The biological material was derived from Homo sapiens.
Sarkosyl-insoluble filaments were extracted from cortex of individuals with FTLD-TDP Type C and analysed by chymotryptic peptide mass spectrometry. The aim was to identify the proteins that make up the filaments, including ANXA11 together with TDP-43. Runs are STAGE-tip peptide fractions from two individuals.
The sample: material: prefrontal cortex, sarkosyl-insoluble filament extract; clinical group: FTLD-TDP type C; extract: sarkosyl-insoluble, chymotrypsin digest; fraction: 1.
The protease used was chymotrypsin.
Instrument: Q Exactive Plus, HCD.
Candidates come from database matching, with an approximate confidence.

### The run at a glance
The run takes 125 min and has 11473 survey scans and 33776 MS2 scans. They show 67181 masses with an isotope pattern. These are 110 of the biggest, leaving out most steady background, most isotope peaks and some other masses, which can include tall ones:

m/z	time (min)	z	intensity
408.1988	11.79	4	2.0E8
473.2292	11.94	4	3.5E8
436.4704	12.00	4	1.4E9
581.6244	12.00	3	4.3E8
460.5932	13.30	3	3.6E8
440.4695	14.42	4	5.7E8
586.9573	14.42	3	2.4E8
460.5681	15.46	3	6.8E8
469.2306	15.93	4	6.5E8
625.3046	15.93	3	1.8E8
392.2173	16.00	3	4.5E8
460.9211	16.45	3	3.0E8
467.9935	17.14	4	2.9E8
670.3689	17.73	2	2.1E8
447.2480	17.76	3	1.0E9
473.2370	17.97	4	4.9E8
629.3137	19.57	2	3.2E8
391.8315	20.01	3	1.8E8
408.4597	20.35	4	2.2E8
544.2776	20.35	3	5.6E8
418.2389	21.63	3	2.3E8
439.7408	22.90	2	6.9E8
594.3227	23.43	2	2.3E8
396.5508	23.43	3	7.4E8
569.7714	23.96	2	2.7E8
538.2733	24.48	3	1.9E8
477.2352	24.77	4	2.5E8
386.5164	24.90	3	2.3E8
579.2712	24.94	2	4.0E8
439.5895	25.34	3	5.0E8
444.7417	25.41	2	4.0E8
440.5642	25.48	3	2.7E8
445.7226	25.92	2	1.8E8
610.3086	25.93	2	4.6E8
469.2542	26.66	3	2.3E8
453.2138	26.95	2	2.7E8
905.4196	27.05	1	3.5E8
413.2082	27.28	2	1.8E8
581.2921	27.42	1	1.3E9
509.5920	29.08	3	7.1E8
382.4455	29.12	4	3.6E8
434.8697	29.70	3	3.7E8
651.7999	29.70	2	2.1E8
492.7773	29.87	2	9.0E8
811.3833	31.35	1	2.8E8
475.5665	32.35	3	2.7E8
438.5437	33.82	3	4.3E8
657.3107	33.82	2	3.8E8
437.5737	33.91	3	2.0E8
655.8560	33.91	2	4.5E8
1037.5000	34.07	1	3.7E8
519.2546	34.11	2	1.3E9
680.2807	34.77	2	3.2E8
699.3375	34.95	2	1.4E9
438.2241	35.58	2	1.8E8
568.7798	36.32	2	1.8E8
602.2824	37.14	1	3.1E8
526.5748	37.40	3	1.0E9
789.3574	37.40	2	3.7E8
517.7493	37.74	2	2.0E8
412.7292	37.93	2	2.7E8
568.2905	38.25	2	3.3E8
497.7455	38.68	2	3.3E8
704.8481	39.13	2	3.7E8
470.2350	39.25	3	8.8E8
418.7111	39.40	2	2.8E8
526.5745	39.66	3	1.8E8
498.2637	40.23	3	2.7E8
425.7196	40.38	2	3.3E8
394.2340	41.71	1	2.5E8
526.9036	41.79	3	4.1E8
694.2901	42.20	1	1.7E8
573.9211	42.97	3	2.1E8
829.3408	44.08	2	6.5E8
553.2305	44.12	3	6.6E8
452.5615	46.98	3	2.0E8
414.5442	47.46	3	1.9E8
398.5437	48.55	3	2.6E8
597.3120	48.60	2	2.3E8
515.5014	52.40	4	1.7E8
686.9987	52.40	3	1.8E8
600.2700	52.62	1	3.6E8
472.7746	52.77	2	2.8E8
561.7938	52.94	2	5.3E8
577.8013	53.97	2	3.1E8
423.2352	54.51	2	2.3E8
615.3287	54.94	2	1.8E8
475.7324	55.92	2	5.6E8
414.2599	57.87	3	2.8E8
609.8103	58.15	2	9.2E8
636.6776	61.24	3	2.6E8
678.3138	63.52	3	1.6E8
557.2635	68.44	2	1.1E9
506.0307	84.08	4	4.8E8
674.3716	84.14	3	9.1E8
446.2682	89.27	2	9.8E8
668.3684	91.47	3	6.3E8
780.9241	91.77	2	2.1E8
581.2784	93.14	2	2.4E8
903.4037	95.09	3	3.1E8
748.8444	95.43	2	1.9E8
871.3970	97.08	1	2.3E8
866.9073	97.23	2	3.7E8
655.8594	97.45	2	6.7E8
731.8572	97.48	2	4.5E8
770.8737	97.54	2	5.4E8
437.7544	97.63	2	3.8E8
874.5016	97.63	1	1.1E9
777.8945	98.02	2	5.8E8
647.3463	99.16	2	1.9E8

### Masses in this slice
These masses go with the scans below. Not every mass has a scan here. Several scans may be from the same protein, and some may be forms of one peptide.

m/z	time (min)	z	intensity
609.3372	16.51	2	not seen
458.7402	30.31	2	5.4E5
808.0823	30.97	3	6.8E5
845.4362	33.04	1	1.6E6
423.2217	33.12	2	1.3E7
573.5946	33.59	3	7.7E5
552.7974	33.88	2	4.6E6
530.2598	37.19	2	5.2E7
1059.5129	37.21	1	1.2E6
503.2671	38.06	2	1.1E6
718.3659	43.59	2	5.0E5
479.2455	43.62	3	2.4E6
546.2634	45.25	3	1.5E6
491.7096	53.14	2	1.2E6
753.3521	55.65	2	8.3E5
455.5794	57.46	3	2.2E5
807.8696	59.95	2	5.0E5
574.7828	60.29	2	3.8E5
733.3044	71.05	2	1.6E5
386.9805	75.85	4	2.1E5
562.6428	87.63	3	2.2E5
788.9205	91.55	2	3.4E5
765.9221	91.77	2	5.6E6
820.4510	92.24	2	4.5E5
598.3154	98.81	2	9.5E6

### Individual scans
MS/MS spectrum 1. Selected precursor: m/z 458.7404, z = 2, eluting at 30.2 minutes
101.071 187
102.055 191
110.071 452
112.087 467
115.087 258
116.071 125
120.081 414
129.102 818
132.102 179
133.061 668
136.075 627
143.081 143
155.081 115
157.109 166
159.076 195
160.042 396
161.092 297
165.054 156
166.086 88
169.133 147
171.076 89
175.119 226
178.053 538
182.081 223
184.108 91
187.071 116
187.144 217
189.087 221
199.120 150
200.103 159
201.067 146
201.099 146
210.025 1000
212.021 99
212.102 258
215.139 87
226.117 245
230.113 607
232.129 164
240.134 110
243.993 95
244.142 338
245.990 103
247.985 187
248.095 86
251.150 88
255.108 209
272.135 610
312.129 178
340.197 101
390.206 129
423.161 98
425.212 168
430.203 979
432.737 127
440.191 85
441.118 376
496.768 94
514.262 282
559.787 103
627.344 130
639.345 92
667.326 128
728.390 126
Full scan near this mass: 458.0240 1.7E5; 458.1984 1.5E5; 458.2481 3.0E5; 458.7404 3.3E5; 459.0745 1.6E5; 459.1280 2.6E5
Ion assignments: 340.20 -> y3, 514.26 -> y5, 627.34 -> y6, 728.39 -> y7, 189.09 -> b2, 171.08 -> b2-18, 161.09 -> a2, 110.07 -> imm. H
ID: TSTISSHLA
Reliability: likely

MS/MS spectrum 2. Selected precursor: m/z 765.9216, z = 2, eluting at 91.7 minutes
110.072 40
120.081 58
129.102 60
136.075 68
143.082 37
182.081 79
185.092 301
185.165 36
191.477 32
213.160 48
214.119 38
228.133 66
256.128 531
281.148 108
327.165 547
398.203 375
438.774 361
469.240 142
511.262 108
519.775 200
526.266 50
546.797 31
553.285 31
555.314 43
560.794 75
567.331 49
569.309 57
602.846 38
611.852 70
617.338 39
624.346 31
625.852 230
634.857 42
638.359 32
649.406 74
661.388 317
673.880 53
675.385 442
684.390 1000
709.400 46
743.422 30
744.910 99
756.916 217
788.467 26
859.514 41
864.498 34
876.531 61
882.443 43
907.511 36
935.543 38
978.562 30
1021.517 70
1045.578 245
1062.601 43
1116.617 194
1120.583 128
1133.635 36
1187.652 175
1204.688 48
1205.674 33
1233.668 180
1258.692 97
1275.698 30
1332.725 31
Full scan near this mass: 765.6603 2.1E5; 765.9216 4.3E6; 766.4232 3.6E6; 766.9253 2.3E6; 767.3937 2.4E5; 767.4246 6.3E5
Ion assignments: 182.08 -> y1, 281.15 -> y2, 649.41 -> y5, 876.53 -> y7, 438.77 -> y7^2, 1062.60 -> y9, 1133.64 -> y10, 567.33 -> y10^2, 1204.69 -> y11, 602.85 -> y11^2, 1275.70 -> y12, 638.36 -> y12^2, 673.88 -> y13^2, 709.40 -> y14^2, 185.09 -> b2, 256.13 -> b3, 327.17 -> b4, 398.20 -> b5, 469.24 -> b6, 526.27 -> b7, 882.44 -> b10, 519.78 -> b11^2, 569.31 -> b12^2, 625.85 -> b13^2, 675.39 -> b14^2, 788.47 -> y6-17, 859.51 -> y7-17, 1045.58 -> y9-17, 1116.62 -> y10-17, 1187.65 -> y11-17, 1258.69 -> y12-17, 1021.52 -> b11-17, 511.26 -> b11-17^2, 1120.58 -> b12-17, 560.79 -> b12-17^2, 1233.67 -> b13-17, 617.34 -> b13-17^2, 1332.73 -> b14-17, 228.13 -> a3, 756.92 -> precursor-18^2, 143.08 -> internal AA, 185.17 -> internal VL-28, 213.16 -> internal VL, 214.12 -> internal AAA, 136.08 -> imm. Y
ID: [Acetyl]-AAAAAAGEARRVLVY
Reliability: near certain

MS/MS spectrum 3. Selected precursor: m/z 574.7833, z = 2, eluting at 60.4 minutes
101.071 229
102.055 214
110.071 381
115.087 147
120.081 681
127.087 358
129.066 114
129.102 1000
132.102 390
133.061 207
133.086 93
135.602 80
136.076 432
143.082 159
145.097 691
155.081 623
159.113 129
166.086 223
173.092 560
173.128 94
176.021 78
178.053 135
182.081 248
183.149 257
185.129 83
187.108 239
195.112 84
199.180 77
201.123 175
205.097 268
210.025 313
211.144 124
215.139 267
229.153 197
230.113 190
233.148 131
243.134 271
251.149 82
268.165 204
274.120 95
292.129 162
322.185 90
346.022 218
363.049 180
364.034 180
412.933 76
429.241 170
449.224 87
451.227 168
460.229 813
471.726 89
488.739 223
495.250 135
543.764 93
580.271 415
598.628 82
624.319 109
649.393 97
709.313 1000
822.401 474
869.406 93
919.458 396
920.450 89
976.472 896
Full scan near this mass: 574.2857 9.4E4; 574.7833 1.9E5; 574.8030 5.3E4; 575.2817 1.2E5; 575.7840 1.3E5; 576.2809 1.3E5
Ion assignments: 166.09 -> y1, 322.19 -> y2, 451.23 -> y3, 580.27 -> y4, 709.31 -> y5, 822.40 -> y6, 919.46 -> y7, 460.23 -> y7^2, 976.47 -> y8, 488.74 -> y8^2, 173.09 -> b2, 230.11 -> b3, 155.08 -> b2-18, 145.10 -> a2, 101.07 -> internal AG-28, 129.07 -> internal AG, 183.15 -> internal PL-28, 211.14 -> internal PL, 215.14 -> internal LE-28, 243.13 -> internal LE, 268.17 -> internal GPL, 102.06 -> imm. E, 120.08 -> imm. F
ID: TAGPLEEERF
Reliability: near certain

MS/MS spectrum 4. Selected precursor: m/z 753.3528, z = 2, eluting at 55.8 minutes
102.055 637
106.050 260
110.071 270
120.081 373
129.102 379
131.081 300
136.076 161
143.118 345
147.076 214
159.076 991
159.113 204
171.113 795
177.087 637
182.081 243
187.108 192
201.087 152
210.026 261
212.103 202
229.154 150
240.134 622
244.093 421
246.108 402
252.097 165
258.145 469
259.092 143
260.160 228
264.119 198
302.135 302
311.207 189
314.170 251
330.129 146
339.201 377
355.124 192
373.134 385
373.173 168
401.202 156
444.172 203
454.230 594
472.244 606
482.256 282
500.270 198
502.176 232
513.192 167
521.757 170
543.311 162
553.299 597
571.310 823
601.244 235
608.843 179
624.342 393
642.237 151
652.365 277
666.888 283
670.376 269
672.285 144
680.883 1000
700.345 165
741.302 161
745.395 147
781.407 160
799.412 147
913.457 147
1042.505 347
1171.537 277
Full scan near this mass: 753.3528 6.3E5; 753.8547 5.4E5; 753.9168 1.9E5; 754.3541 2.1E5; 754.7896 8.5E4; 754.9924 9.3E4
Ion assignments: 106.05 -> y1, 177.09 -> y2, 264.12 -> y3, 171.11 -> b2, 258.15 -> b3, 472.24 -> b5, 571.31 -> b6, 670.38 -> b7, 799.41 -> b8, 913.46 -> b9, 1042.51 -> b10, 1171.54 -> b11, 159.08 -> y2-18, 246.11 -> y3-18, 240.13 -> b3-18, 339.20 -> b4-18, 454.23 -> b5-18, 553.30 -> b6-18, 652.37 -> b7-18, 781.41 -> b8-18, 143.12 -> a2, 543.31 -> a6, 159.11 -> internal SV-28, 187.11 -> internal SV, 201.09 -> internal EA, 244.09 -> internal EN, 259.09 -> internal EE, 302.14 -> internal SVD, 314.17 -> internal VDV, 330.13 -> internal EEA, 355.12 -> internal ENE-18, 373.13 -> internal ENE, 373.17 -> internal ASVD, 401.20 -> internal SVDV, 444.17 -> internal NEEA, 502.18 -> internal ENEE, 102.06 -> imm. E
ID: VASVDVVENEEASAS
Reliability: near certain

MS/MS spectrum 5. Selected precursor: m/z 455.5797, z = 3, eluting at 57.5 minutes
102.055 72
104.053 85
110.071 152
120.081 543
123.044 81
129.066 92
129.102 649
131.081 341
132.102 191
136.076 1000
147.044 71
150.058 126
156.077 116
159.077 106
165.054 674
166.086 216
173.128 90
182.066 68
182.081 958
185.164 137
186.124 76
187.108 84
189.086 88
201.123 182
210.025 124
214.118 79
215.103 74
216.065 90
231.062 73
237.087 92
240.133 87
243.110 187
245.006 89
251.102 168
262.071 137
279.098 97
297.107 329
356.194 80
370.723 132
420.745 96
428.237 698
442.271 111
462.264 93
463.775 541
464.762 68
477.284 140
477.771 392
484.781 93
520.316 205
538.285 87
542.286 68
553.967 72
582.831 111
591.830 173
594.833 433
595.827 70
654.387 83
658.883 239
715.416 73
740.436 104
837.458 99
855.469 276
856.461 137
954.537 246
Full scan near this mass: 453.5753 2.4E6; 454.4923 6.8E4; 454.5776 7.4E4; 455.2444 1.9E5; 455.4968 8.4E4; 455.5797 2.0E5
Ion assignments: 182.08 -> y1, 297.11 -> y2, 740.44 -> b7, 370.72 -> b7^2, 855.47 -> b8, 428.24 -> b8^2, 954.54 -> b9, 477.77 -> b9^2, 591.83 -> b11^2, 279.10 -> y2-18, 120.08 -> b2-17^2, 837.46 -> b8-18, 129.07 -> internal GA, 187.11 -> internal DV-28, 215.10 -> internal DV, 231.06 -> internal DD, 136.08 -> imm. Y
ID: VRKLGADDVIDY at M+1
Reliability: very likely

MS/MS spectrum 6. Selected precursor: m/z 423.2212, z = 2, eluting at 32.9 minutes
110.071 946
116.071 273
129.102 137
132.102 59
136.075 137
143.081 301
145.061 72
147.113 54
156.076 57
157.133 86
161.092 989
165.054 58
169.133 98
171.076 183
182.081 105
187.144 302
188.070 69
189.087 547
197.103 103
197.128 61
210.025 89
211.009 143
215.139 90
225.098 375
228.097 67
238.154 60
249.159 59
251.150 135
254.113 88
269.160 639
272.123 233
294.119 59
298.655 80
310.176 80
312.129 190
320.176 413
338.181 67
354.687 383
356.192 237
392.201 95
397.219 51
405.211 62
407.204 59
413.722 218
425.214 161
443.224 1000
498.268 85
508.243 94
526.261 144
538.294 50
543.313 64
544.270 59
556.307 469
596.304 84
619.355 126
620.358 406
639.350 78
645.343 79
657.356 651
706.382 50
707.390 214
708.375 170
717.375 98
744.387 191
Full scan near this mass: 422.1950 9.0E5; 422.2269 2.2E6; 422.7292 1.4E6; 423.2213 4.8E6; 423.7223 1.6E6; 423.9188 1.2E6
Ion assignments: 132.10 -> y1, 269.16 -> y2, 356.19 -> y3, 443.22 -> y4, 556.31 -> y5, 657.36 -> y6, 744.39 -> y7, 189.09 -> b2, 251.15 -> y2-18, 338.18 -> y3-18, 425.21 -> y4-18, 538.29 -> y5-18, 639.35 -> y6-18, 320.18 -> y6-18^2, 171.08 -> b2-18, 272.12 -> b3-18, 161.09 -> a2, 187.14 -> internal TI-28, 197.10 -> internal SH-28, 197.13 -> internal TI-18, 215.14 -> internal TI, 225.10 -> internal SH, 294.12 -> internal SSH-18, 312.13 -> internal SSH, 110.07 -> imm. H
ID: TSTISSHL
Reliability: near certain

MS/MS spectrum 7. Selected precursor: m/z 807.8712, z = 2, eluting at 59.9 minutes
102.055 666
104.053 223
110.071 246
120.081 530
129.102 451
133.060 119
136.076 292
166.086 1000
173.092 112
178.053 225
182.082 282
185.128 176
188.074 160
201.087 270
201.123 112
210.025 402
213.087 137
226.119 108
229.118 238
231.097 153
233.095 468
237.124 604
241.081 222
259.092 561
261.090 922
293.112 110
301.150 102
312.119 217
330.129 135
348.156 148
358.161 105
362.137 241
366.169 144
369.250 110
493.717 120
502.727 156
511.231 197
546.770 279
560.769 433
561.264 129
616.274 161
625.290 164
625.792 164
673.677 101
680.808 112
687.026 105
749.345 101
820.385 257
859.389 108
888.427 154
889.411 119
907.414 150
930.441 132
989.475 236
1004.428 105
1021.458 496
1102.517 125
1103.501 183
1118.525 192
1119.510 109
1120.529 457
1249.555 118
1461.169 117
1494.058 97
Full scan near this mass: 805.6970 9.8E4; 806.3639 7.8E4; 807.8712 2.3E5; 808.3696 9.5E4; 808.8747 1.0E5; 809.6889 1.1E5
Ion assignments: 166.09 -> y1, 237.12 -> y2, 366.17 -> y3, 261.09 -> b2, 362.14 -> b3, 749.35 -> b7, 820.39 -> b8, 907.41 -> b9, 1021.46 -> b10, 511.23 -> b10^2, 1120.53 -> b11, 560.77 -> b11^2, 1249.56 -> b12, 625.29 -> b12^2, 348.16 -> y3-18, 889.41 -> b9-18, 1004.43 -> b10-17, 502.73 -> b10-17^2, 1102.52 -> b11-18, 1103.50 -> b11-17, 616.27 -> b12-18^2, 680.81 -> b13-18^2, 233.10 -> a2, 173.09 -> internal TA, 201.09 -> internal EA, 201.12 -> internal VE-28, 213.09 -> internal ET-18, 229.12 -> internal VE, 231.10 -> internal ET, 241.08 -> internal EE-18, 259.09 -> internal EE, 301.15 -> internal SNV, 312.12 -> internal EEA-18, 330.13 -> internal EEA, 358.16 -> internal VEE, 102.06 -> imm. E, 104.05 -> imm. M, 120.08 -> imm. F, 625.79 -> b12^2 M+1
ID: METSAKTASNVEEAF
Reliability: near certain

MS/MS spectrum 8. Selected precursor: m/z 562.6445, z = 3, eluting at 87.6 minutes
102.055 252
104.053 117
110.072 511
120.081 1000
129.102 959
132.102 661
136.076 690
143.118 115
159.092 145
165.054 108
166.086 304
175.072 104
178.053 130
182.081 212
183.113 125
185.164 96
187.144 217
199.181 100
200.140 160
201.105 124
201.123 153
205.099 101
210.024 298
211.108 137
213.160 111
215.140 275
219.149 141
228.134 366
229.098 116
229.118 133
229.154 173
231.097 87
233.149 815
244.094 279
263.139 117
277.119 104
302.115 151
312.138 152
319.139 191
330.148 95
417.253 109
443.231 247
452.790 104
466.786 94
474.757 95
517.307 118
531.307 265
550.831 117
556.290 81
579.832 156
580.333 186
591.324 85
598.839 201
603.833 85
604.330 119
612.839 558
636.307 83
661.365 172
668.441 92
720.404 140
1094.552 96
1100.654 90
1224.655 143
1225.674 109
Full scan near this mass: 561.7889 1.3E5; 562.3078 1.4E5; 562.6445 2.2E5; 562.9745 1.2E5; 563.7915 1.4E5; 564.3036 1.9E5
Ion assignments: 132.10 -> y1, 233.15 -> y2, 228.13 -> b2, 417.25 -> b8^2, 466.79 -> b9^2, 531.31 -> b10^2, 612.84 -> b11^2, 661.37 -> b12^2, 215.14 -> y2-18, 443.23 -> y4-18, 211.11 -> b2-17, 603.83 -> b11-18^2, 200.14 -> a2, 185.16 -> internal VL-28, 201.11 -> internal PM-28, 201.12 -> internal VE-28, 213.16 -> internal VL, 229.10 -> internal PM, 229.12 -> internal VE, 312.14 -> internal PMT-18, 330.15 -> internal PMT, 102.06 -> imm. E, 104.05 -> imm. M, 110.07 -> imm. H, 136.08 -> imm. Y, 604.33 -> b11-18^2 M+1
ID: LNAGKHVLVEYPMTL at M+1
Reliability: near certain

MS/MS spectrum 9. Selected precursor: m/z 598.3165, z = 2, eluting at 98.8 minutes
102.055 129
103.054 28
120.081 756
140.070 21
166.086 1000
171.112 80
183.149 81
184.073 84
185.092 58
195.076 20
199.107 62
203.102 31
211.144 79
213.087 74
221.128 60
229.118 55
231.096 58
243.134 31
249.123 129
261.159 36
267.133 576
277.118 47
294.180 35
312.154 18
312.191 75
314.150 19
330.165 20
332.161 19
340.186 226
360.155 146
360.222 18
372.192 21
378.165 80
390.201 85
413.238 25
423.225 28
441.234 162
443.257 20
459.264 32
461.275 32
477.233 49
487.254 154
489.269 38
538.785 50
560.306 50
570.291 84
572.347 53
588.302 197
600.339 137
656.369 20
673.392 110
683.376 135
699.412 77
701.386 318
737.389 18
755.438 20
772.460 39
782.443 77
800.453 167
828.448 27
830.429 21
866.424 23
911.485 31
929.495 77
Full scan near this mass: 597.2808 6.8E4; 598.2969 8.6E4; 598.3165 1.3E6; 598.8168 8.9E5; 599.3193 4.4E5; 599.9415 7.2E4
Ion assignments: 166.09 -> y1, 267.13 -> y2, 199.11 -> b2, 312.19 -> b3, 441.23 -> b4, 588.30 -> b5, 701.39 -> b6, 800.45 -> b7, 929.50 -> b8, 249.12 -> y2-18, 378.17 -> y3-18, 477.23 -> y4-18, 737.39 -> y6-18, 866.42 -> y7-18, 294.18 -> b3-18, 423.23 -> b4-18, 570.29 -> b5-18, 683.38 -> b6-18, 782.44 -> b7-18, 911.49 -> b8-18, 171.11 -> a2, 413.24 -> a4, 560.31 -> a5, 673.39 -> a6, 772.46 -> a7, 183.15 -> internal PL-28, 203.10 -> internal ET-28, 211.14 -> internal PL, 213.09 -> internal ET-18, 229.12 -> internal VE, 231.10 -> internal ET, 243.13 -> internal LE, 261.16 -> internal FL, 277.12 -> internal EF, 312.15 -> internal VET-18, 330.17 -> internal VET, 340.19 -> internal PLE, 372.19 -> internal LEF-18, 390.20 -> internal LEF, 487.25 -> internal PLEF, 489.27 -> internal EFLV, 600.34 -> internal PLEFL, 102.06 -> imm. E, 120.08 -> imm. F
ID: TPLEFLVETF
Reliability: near certain

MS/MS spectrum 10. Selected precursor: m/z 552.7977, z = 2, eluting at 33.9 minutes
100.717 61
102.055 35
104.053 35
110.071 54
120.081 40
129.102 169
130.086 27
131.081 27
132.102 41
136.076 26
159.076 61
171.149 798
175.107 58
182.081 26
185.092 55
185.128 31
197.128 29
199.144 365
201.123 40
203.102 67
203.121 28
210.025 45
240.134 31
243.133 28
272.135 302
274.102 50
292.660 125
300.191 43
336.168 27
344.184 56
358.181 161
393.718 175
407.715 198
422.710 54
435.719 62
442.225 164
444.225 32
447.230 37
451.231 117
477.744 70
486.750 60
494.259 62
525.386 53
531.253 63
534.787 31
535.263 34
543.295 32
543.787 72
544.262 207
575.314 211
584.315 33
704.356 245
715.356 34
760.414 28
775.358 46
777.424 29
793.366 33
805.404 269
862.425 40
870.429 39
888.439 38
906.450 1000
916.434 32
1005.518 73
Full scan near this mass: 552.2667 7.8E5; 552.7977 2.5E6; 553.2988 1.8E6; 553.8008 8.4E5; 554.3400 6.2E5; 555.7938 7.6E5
Ion assignments: 132.10 -> y1, 575.31 -> y5, 704.36 -> y6, 805.40 -> y7, 906.45 -> y8, 1005.52 -> y9, 199.14 -> b2, 300.19 -> b3, 243.13 -> y2-18, 344.18 -> y3-18, 888.44 -> y8-18, 494.26 -> y9-18^2, 171.15 -> a2, 543.79 -> precursor-18^2, 175.11 -> internal TT-28, 185.09 -> internal TT-18, 201.12 -> internal VT, 203.10 -> internal TT, 102.06 -> imm. E
ID: VVTTEGRTEL
Reliability: near certain

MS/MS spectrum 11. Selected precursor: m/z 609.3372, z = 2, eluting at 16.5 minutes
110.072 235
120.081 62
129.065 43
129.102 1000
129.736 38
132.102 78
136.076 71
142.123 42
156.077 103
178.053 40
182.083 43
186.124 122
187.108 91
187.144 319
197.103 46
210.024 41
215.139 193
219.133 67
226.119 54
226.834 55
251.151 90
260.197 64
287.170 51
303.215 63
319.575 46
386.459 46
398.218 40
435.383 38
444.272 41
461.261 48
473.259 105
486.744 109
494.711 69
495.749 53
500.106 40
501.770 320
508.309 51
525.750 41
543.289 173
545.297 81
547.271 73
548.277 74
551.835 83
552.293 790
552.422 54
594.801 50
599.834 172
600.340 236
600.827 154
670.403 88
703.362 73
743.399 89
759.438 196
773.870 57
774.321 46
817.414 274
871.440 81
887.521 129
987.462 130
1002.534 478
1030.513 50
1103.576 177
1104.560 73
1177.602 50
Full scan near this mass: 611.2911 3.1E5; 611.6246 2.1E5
Ion assignments: 132.10 -> y1, 219.13 -> y2, 547.27 -> y6, 817.41 -> y8, 473.26 -> y9^2, 1002.53 -> y10, 501.77 -> y10^2, 1103.58 -> y11, 552.29 -> y11^2, 215.14 -> b2, 670.40 -> b6, 543.29 -> b11^2, 187.14 -> a2, 599.83 -> precursor-18^2, 186.12 -> internal GK, 287.17 -> internal TGK, 548.28 -> y6 M+1, 600.34 -> precursor-18^2 M+1
ID: ITGKNRPSSGSL at M+1
Reliability: near certain

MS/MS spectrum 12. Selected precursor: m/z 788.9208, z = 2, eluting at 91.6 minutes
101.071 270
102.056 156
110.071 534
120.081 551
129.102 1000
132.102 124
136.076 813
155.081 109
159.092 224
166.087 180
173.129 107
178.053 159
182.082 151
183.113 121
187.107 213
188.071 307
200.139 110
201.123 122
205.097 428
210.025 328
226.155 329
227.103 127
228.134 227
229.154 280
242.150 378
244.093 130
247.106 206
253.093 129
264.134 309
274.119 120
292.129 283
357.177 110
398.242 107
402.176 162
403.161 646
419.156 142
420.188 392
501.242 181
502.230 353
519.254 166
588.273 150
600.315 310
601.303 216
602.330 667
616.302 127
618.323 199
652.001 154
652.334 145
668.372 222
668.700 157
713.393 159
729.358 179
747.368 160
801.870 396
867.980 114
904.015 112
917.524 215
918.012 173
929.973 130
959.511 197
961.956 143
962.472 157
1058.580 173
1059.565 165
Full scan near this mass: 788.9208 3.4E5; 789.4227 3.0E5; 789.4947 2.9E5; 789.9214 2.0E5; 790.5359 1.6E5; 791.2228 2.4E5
Ion assignments: nothing assigned
ID: not identified

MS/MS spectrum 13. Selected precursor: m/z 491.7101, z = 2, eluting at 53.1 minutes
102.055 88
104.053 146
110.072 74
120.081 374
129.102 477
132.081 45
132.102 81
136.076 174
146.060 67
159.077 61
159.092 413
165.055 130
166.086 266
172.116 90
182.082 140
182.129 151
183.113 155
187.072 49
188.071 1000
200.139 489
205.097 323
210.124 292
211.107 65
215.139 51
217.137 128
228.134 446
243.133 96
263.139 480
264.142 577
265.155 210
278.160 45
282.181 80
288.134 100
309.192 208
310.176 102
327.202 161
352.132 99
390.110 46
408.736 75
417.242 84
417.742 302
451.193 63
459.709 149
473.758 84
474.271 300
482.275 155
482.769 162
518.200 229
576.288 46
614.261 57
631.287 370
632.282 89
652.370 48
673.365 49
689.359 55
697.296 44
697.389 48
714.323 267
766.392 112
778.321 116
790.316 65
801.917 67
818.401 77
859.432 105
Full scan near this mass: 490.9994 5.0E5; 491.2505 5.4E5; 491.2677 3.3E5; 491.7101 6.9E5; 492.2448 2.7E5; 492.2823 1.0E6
Ion assignments: 205.10 -> y1, 352.13 -> y2, 518.20 -> b4, 631.29 -> b5, 778.32 -> b6, 288.13 -> y2-64, 790.32 -> y6-64, 614.26 -> b5-17, 714.32 -> b6-64, 459.71 -> precursor-64^2, 104.05 -> imm. M, 159.09 -> imm. W
ID: KNC[Carbamidomethyl]DLM[Oxidation]W
Reliability: very likely

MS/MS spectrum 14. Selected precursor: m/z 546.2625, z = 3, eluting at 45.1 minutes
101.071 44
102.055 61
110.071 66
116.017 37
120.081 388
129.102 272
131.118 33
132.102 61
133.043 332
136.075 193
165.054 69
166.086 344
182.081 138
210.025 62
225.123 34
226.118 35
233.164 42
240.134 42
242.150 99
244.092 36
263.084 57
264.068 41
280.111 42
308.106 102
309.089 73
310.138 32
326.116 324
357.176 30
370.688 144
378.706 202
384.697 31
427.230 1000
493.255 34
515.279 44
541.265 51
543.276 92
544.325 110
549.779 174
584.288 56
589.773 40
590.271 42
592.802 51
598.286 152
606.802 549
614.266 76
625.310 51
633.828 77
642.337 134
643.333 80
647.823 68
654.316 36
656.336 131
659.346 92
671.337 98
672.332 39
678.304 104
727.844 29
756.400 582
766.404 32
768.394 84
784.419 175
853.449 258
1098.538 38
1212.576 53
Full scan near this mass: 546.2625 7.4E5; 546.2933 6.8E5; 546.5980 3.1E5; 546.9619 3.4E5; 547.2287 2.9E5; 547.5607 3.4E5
Ion assignments: 166.09 -> y1, 326.12 -> y2, 549.78 -> b9^2, 606.80 -> b10^2, 656.34 -> b11^2, 308.11 -> y2-18, 240.13 -> b2-18, 541.27 -> b9-17^2, 598.29 -> b10-17^2, 647.82 -> b11-17^2, 727.84 -> b12-17^2, 101.07 -> imm. Q, 102.06 -> imm. E, 120.08 -> imm. F, 133.04 -> imm. C(cam)
ID: KEVRVQDENNVC[Carbamidomethyl]F
Reliability: very likely

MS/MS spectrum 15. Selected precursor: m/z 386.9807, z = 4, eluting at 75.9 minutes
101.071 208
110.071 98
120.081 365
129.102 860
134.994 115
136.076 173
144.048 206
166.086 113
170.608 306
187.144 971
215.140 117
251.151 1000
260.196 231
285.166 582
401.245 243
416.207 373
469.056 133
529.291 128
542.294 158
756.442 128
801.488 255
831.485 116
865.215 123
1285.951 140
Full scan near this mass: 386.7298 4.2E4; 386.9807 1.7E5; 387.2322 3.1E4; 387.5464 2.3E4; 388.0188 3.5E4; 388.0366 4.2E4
Ion assignments: 260.20 -> y2, 187.14 -> y3^2, 801.49 -> y7, 401.25 -> y7^2, 285.17 -> b3, 416.21 -> b4, 529.29 -> b5, 101.07 -> a2, 215.14 -> internal IT
ID: GARMITIDGKQIKL at M+1
Reliability: very likely

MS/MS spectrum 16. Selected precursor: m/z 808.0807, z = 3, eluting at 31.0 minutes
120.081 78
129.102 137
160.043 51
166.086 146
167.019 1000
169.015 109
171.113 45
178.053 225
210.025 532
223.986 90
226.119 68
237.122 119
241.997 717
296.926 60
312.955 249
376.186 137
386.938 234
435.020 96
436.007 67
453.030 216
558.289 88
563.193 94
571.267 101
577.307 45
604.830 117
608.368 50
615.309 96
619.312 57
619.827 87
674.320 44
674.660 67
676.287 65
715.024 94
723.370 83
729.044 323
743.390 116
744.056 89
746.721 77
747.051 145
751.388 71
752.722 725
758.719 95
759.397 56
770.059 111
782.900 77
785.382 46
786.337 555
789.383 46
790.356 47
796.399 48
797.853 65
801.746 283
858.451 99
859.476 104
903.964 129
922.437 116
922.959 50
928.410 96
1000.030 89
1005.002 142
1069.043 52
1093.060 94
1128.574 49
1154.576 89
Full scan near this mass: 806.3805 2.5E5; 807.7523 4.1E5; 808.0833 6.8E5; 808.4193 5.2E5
Ion assignments: 166.09 -> y1, 237.12 -> y2, 782.90 -> y13^2, 903.96 -> y15^2, 1005.00 -> y17^2, 1069.04 -> y18^2, 1154.58 -> y20^2, 171.11 -> b2, 615.31 -> b6, 1000.03 -> b17^2, 1093.06 -> b19^2, 1128.57 -> b20^2, 619.83 -> b11-18^2, 801.75 -> precursor-18^3, 120.08 -> imm. F
ID: IGNKSDLESRREVKKEEGEAF at M+1
Reliability: very likely

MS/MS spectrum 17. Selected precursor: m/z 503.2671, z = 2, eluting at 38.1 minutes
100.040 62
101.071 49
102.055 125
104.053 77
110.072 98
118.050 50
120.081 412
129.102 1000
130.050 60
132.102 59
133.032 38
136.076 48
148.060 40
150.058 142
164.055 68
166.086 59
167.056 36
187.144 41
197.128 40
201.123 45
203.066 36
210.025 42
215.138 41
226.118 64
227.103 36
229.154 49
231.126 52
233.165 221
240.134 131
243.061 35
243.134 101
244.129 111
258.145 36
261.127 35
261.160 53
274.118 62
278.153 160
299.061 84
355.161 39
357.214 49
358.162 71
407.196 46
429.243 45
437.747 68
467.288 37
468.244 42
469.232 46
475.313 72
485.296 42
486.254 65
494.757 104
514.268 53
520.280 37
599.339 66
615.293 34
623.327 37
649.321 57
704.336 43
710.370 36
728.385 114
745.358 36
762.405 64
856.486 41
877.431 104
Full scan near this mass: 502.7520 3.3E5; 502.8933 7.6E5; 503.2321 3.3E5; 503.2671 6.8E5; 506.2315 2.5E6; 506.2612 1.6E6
Ion assignments: 150.06 -> y1, 278.15 -> y2, 407.20 -> y3, 520.28 -> y4, 649.32 -> y5, 762.41 -> y6, 877.43 -> y7, 244.13 -> b2, 357.21 -> b3, 486.25 -> b4, 599.34 -> b5, 728.39 -> b6, 261.13 -> y2-17, 226.12 -> b2-18, 227.10 -> b2-17, 468.24 -> b4-18, 469.23 -> b4-17, 710.37 -> b6-18, 494.76 -> precursor-17^2, 358.16 -> internal DIE, 102.06 -> imm. E, 104.05 -> imm. M
ID: KDIELEKM
Reliability: near certain

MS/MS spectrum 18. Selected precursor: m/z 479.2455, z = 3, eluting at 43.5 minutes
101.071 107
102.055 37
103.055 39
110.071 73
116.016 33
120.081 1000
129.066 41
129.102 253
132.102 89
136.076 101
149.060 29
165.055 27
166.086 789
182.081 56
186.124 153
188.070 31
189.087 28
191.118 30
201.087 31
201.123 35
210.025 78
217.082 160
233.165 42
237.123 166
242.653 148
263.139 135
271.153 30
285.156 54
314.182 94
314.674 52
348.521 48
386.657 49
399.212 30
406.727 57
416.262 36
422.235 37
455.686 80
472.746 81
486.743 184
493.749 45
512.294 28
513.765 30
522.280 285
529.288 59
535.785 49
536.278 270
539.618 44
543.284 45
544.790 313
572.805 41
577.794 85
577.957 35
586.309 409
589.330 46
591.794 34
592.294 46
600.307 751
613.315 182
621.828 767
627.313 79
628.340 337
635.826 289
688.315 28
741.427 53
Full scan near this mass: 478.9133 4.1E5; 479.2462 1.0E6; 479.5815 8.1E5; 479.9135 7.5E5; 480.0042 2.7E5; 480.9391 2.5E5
Ion assignments: 166.09 -> y1, 237.12 -> y2, 271.15 -> b3, 399.21 -> b5, 512.29 -> b6, 406.73 -> b9^2, 486.74 -> b10^2, 536.28 -> b11^2, 600.31 -> b12^2, 635.83 -> b13^2, 591.79 -> b12-17^2, 627.31 -> b13-17^2, 129.07 -> internal GA, 101.07 -> imm. Q, 120.08 -> imm. F, 592.29 -> b12-17^2 M+1
ID: GGRGALGSRC[Carbamidomethyl]VQAF
Reliability: near certain

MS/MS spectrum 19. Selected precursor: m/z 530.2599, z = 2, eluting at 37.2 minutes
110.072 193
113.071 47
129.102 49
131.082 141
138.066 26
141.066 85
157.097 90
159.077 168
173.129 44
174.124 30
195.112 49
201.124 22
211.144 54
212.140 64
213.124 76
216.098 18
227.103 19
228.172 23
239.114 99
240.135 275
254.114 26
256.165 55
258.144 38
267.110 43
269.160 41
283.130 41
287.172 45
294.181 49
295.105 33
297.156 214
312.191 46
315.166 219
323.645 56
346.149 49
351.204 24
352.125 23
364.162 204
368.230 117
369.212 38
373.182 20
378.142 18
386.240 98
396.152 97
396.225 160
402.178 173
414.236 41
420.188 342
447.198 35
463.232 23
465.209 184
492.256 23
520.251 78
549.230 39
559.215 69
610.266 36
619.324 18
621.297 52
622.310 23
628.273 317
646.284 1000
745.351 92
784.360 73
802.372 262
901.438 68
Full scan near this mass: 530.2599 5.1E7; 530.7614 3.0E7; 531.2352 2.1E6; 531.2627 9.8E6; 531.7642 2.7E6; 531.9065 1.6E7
Ion assignments: 283.13 -> y2, 420.19 -> y3, 549.23 -> y4, 646.28 -> y5, 323.65 -> y5^2, 745.35 -> y6, 373.18 -> y6^2, 802.37 -> y7, 901.44 -> y8, 159.08 -> b2, 258.14 -> b3, 315.17 -> b4, 414.24 -> b5, 402.18 -> y3-18, 628.27 -> y5-18, 784.36 -> y7-18, 141.07 -> b2-18, 240.14 -> b3-18, 297.16 -> b4-18, 396.23 -> b5-18, 131.08 -> a2, 287.17 -> a4, 386.24 -> a5, 129.10 -> internal VG-28, 157.10 -> internal VG, 173.13 -> internal TV-28, 201.12 -> internal TV, 227.10 -> internal PE, 239.11 -> internal HT, 256.17 -> internal VGV, 267.11 -> internal EH, 346.15 -> internal PEH-18, 364.16 -> internal PEH, 463.23 -> internal VPEH, 465.21 -> internal PEHT, 110.07 -> imm. H
ID: GTVGVPEHTY
Reliability: near certain

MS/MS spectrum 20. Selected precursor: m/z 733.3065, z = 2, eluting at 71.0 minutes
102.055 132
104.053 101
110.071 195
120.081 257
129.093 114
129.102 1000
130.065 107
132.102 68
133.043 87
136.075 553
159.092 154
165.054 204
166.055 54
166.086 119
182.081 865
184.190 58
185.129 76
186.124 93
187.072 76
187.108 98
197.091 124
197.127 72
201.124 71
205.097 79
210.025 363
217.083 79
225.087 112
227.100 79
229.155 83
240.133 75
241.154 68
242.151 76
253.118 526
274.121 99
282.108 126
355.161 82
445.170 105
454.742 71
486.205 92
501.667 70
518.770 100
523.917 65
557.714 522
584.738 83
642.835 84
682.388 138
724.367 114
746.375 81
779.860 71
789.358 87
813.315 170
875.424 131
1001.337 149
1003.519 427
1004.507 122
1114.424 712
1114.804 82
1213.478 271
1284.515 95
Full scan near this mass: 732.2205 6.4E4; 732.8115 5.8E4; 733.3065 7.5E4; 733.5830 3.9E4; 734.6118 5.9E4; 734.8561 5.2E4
Ion assignments: 182.08 -> y1, 253.12 -> y2, 274.12 -> b2, 813.32 -> b7, 1114.42 -> b9, 557.71 -> b9^2, 1213.48 -> b10, 1284.52 -> b11, 187.07 -> internal GE, 102.06 -> imm. E, 110.07 -> imm. H, 133.04 -> imm. C(cam), 136.08 -> imm. Y, 159.09 -> imm. W
ID: IC[Carbamidomethyl]THGEDWDVAY
Reliability: very likely

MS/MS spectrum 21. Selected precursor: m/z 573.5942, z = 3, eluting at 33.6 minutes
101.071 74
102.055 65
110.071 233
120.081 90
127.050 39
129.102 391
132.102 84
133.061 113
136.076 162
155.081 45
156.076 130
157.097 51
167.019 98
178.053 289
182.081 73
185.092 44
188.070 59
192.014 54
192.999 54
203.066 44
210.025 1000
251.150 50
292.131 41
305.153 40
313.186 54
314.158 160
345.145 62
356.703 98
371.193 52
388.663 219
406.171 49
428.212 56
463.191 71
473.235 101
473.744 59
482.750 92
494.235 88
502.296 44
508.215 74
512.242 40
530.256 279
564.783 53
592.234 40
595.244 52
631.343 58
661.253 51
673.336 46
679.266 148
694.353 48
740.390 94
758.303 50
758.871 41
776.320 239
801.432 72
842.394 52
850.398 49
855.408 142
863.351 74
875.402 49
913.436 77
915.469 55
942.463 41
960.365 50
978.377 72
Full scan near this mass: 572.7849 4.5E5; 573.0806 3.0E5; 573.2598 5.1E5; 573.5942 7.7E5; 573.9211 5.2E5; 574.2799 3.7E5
Ion assignments: 182.08 -> y1, 406.17 -> y3, 463.19 -> y4, 592.23 -> y5, 679.27 -> y6, 776.32 -> y7, 388.66 -> y7^2, 863.35 -> y8, 978.38 -> y9, 473.24 -> b5, 530.26 -> b6, 314.16 -> b7^2, 740.39 -> b8, 428.21 -> b9^2, 661.25 -> y6-18, 758.30 -> y7-18, 960.37 -> y9-18, 127.05 -> b2-18, 512.24 -> b6-18, 305.15 -> b7-18^2, 508.22 -> internal PSEGH, 595.24 -> internal PSEGHS, 102.06 -> imm. E, 110.07 -> imm. H, 136.08 -> imm. Y
ID: SGKAEGPLDSPSEGHSY at M+1
Reliability: near certain

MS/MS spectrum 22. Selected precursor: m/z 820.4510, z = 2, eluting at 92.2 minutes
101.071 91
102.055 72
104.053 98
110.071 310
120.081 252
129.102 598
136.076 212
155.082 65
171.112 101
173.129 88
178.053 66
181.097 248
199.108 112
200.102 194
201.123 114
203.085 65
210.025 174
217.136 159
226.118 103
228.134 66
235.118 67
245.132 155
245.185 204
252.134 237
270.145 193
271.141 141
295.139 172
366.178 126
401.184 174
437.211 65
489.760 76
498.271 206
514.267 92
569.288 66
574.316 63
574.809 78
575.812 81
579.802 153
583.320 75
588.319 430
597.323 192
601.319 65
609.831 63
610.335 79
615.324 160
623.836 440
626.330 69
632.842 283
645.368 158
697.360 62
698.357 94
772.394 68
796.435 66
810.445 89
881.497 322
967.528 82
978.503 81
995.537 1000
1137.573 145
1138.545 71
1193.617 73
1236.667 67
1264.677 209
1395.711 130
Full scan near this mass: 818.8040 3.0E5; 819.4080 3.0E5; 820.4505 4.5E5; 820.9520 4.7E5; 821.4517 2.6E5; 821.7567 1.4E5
Ion assignments: 245.19 -> y2, 645.37 -> y6, 200.10 -> b2, 271.14 -> b3, 583.32 -> b6, 697.36 -> b7, 810.45 -> b8, 881.50 -> b9, 995.54 -> b10, 498.27 -> b10^2, 1193.62 -> b12, 597.32 -> b12^2, 1264.68 -> b13, 632.84 -> b13^2, 1395.71 -> b14, 698.36 -> b14^2, 978.50 -> b10-17, 489.76 -> b10-17^2, 588.32 -> b12-18^2, 623.84 -> b13-18^2, 171.11 -> internal AV, 181.10 -> internal PT-18, 199.11 -> internal PT, 203.09 -> internal AM, 217.14 -> internal ML-28, 228.13 -> internal NI, 245.13 -> internal ML, 252.13 -> internal PTA-18, 270.15 -> internal PTA, 401.18 -> internal PTAM, 514.27 -> internal PTAML, 101.07 -> imm. Q, 104.05 -> imm. M
ID: AQAVGRNIANPTAMLL
Reliability: near certain

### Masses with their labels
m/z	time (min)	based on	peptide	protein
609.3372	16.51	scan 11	ITGKNRPSSGSL at M+1	QDPR
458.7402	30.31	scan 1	TSTISSHLA (uncertain)	QDPR, if the peptide is right
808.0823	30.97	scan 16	IGNKSDLESRREVKKEEGEAF at M+1	RAB2A
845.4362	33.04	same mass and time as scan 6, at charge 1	TSTISSHL	QDPR
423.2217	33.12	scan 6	TSTISSHL	QDPR
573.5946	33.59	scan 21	SGKAEGPLDSPSEGHSY at M+1	ARFGAP1
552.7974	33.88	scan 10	VVTTEGRTEL	QDPR
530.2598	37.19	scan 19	GTVGVPEHTY	THY1
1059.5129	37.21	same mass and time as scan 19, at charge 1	GTVGVPEHTY	THY1
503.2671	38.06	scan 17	KDIELEKM	ARFGAP1
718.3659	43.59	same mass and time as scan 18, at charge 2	GGRGALGSRC[Carbamidomethyl]VQAF	QDPR
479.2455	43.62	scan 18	GGRGALGSRC[Carbamidomethyl]VQAF	QDPR
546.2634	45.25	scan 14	KEVRVQDENNVC[Carbamidomethyl]F	ARFGAP1
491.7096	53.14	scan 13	KNC[Carbamidomethyl]DLM[Oxidation]W	QDPR
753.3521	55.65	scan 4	VASVDVVENEEASAS	QDPR
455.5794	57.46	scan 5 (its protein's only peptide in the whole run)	VRKLGADDVIDY at M+1	RTN4IP1 (rests on one peptide)
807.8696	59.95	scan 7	METSAKTASNVEEAF	RAB2A
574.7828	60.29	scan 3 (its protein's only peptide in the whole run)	TAGPLEEERF	BLVRA (rests on one peptide)
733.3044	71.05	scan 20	IC[Carbamidomethyl]THGEDWDVAY	VPS13C
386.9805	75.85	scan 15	GARMITIDGKQIKL at M+1	RAB2A
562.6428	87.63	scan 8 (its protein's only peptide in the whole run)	LNAGKHVLVEYPMTL at M+1	BLVRA (rests on one peptide)
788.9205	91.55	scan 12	unknown	-
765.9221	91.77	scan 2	[Acetyl]-AAAAAAGEARRVLVY	QDPR
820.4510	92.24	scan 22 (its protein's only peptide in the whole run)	AQAVGRNIANPTAMLL	IDH3B (rests on one peptide)
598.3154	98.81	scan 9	TPLEFLVETF	QDPR

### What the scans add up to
- Scans 2, 4, 6, 9, 10, 11, 13 and 18: 8 peptides of Dihydropteridine reductase (QDPR, P09417). These scans cover residues 2-30, 37-51, 102-108, 114-121, 203-212, 216-227 and 230-239 of its 244 residues. Scan 1 may belong here too.
- Scans 3 and 8: 2 peptides of Biliverdin reductase A (BLVRA, P53004). These scans cover residues 88-102 and 153-162 of its 296 residues.
- Scans 7, 15 and 16: 3 peptides of Ras-related protein Rab-2A (RAB2A, P61019). These scans cover residues 44-57, 117-137 and 146-160 of its 212 residues.
- Scans 14, 17 and 21: 3 peptides of ADP-ribosylation factor GTPase-activating protein 1 (ARFGAP1, Q8N6T3). These scans cover residues 11-23, 68-75 and 295-311 of its 406 residues.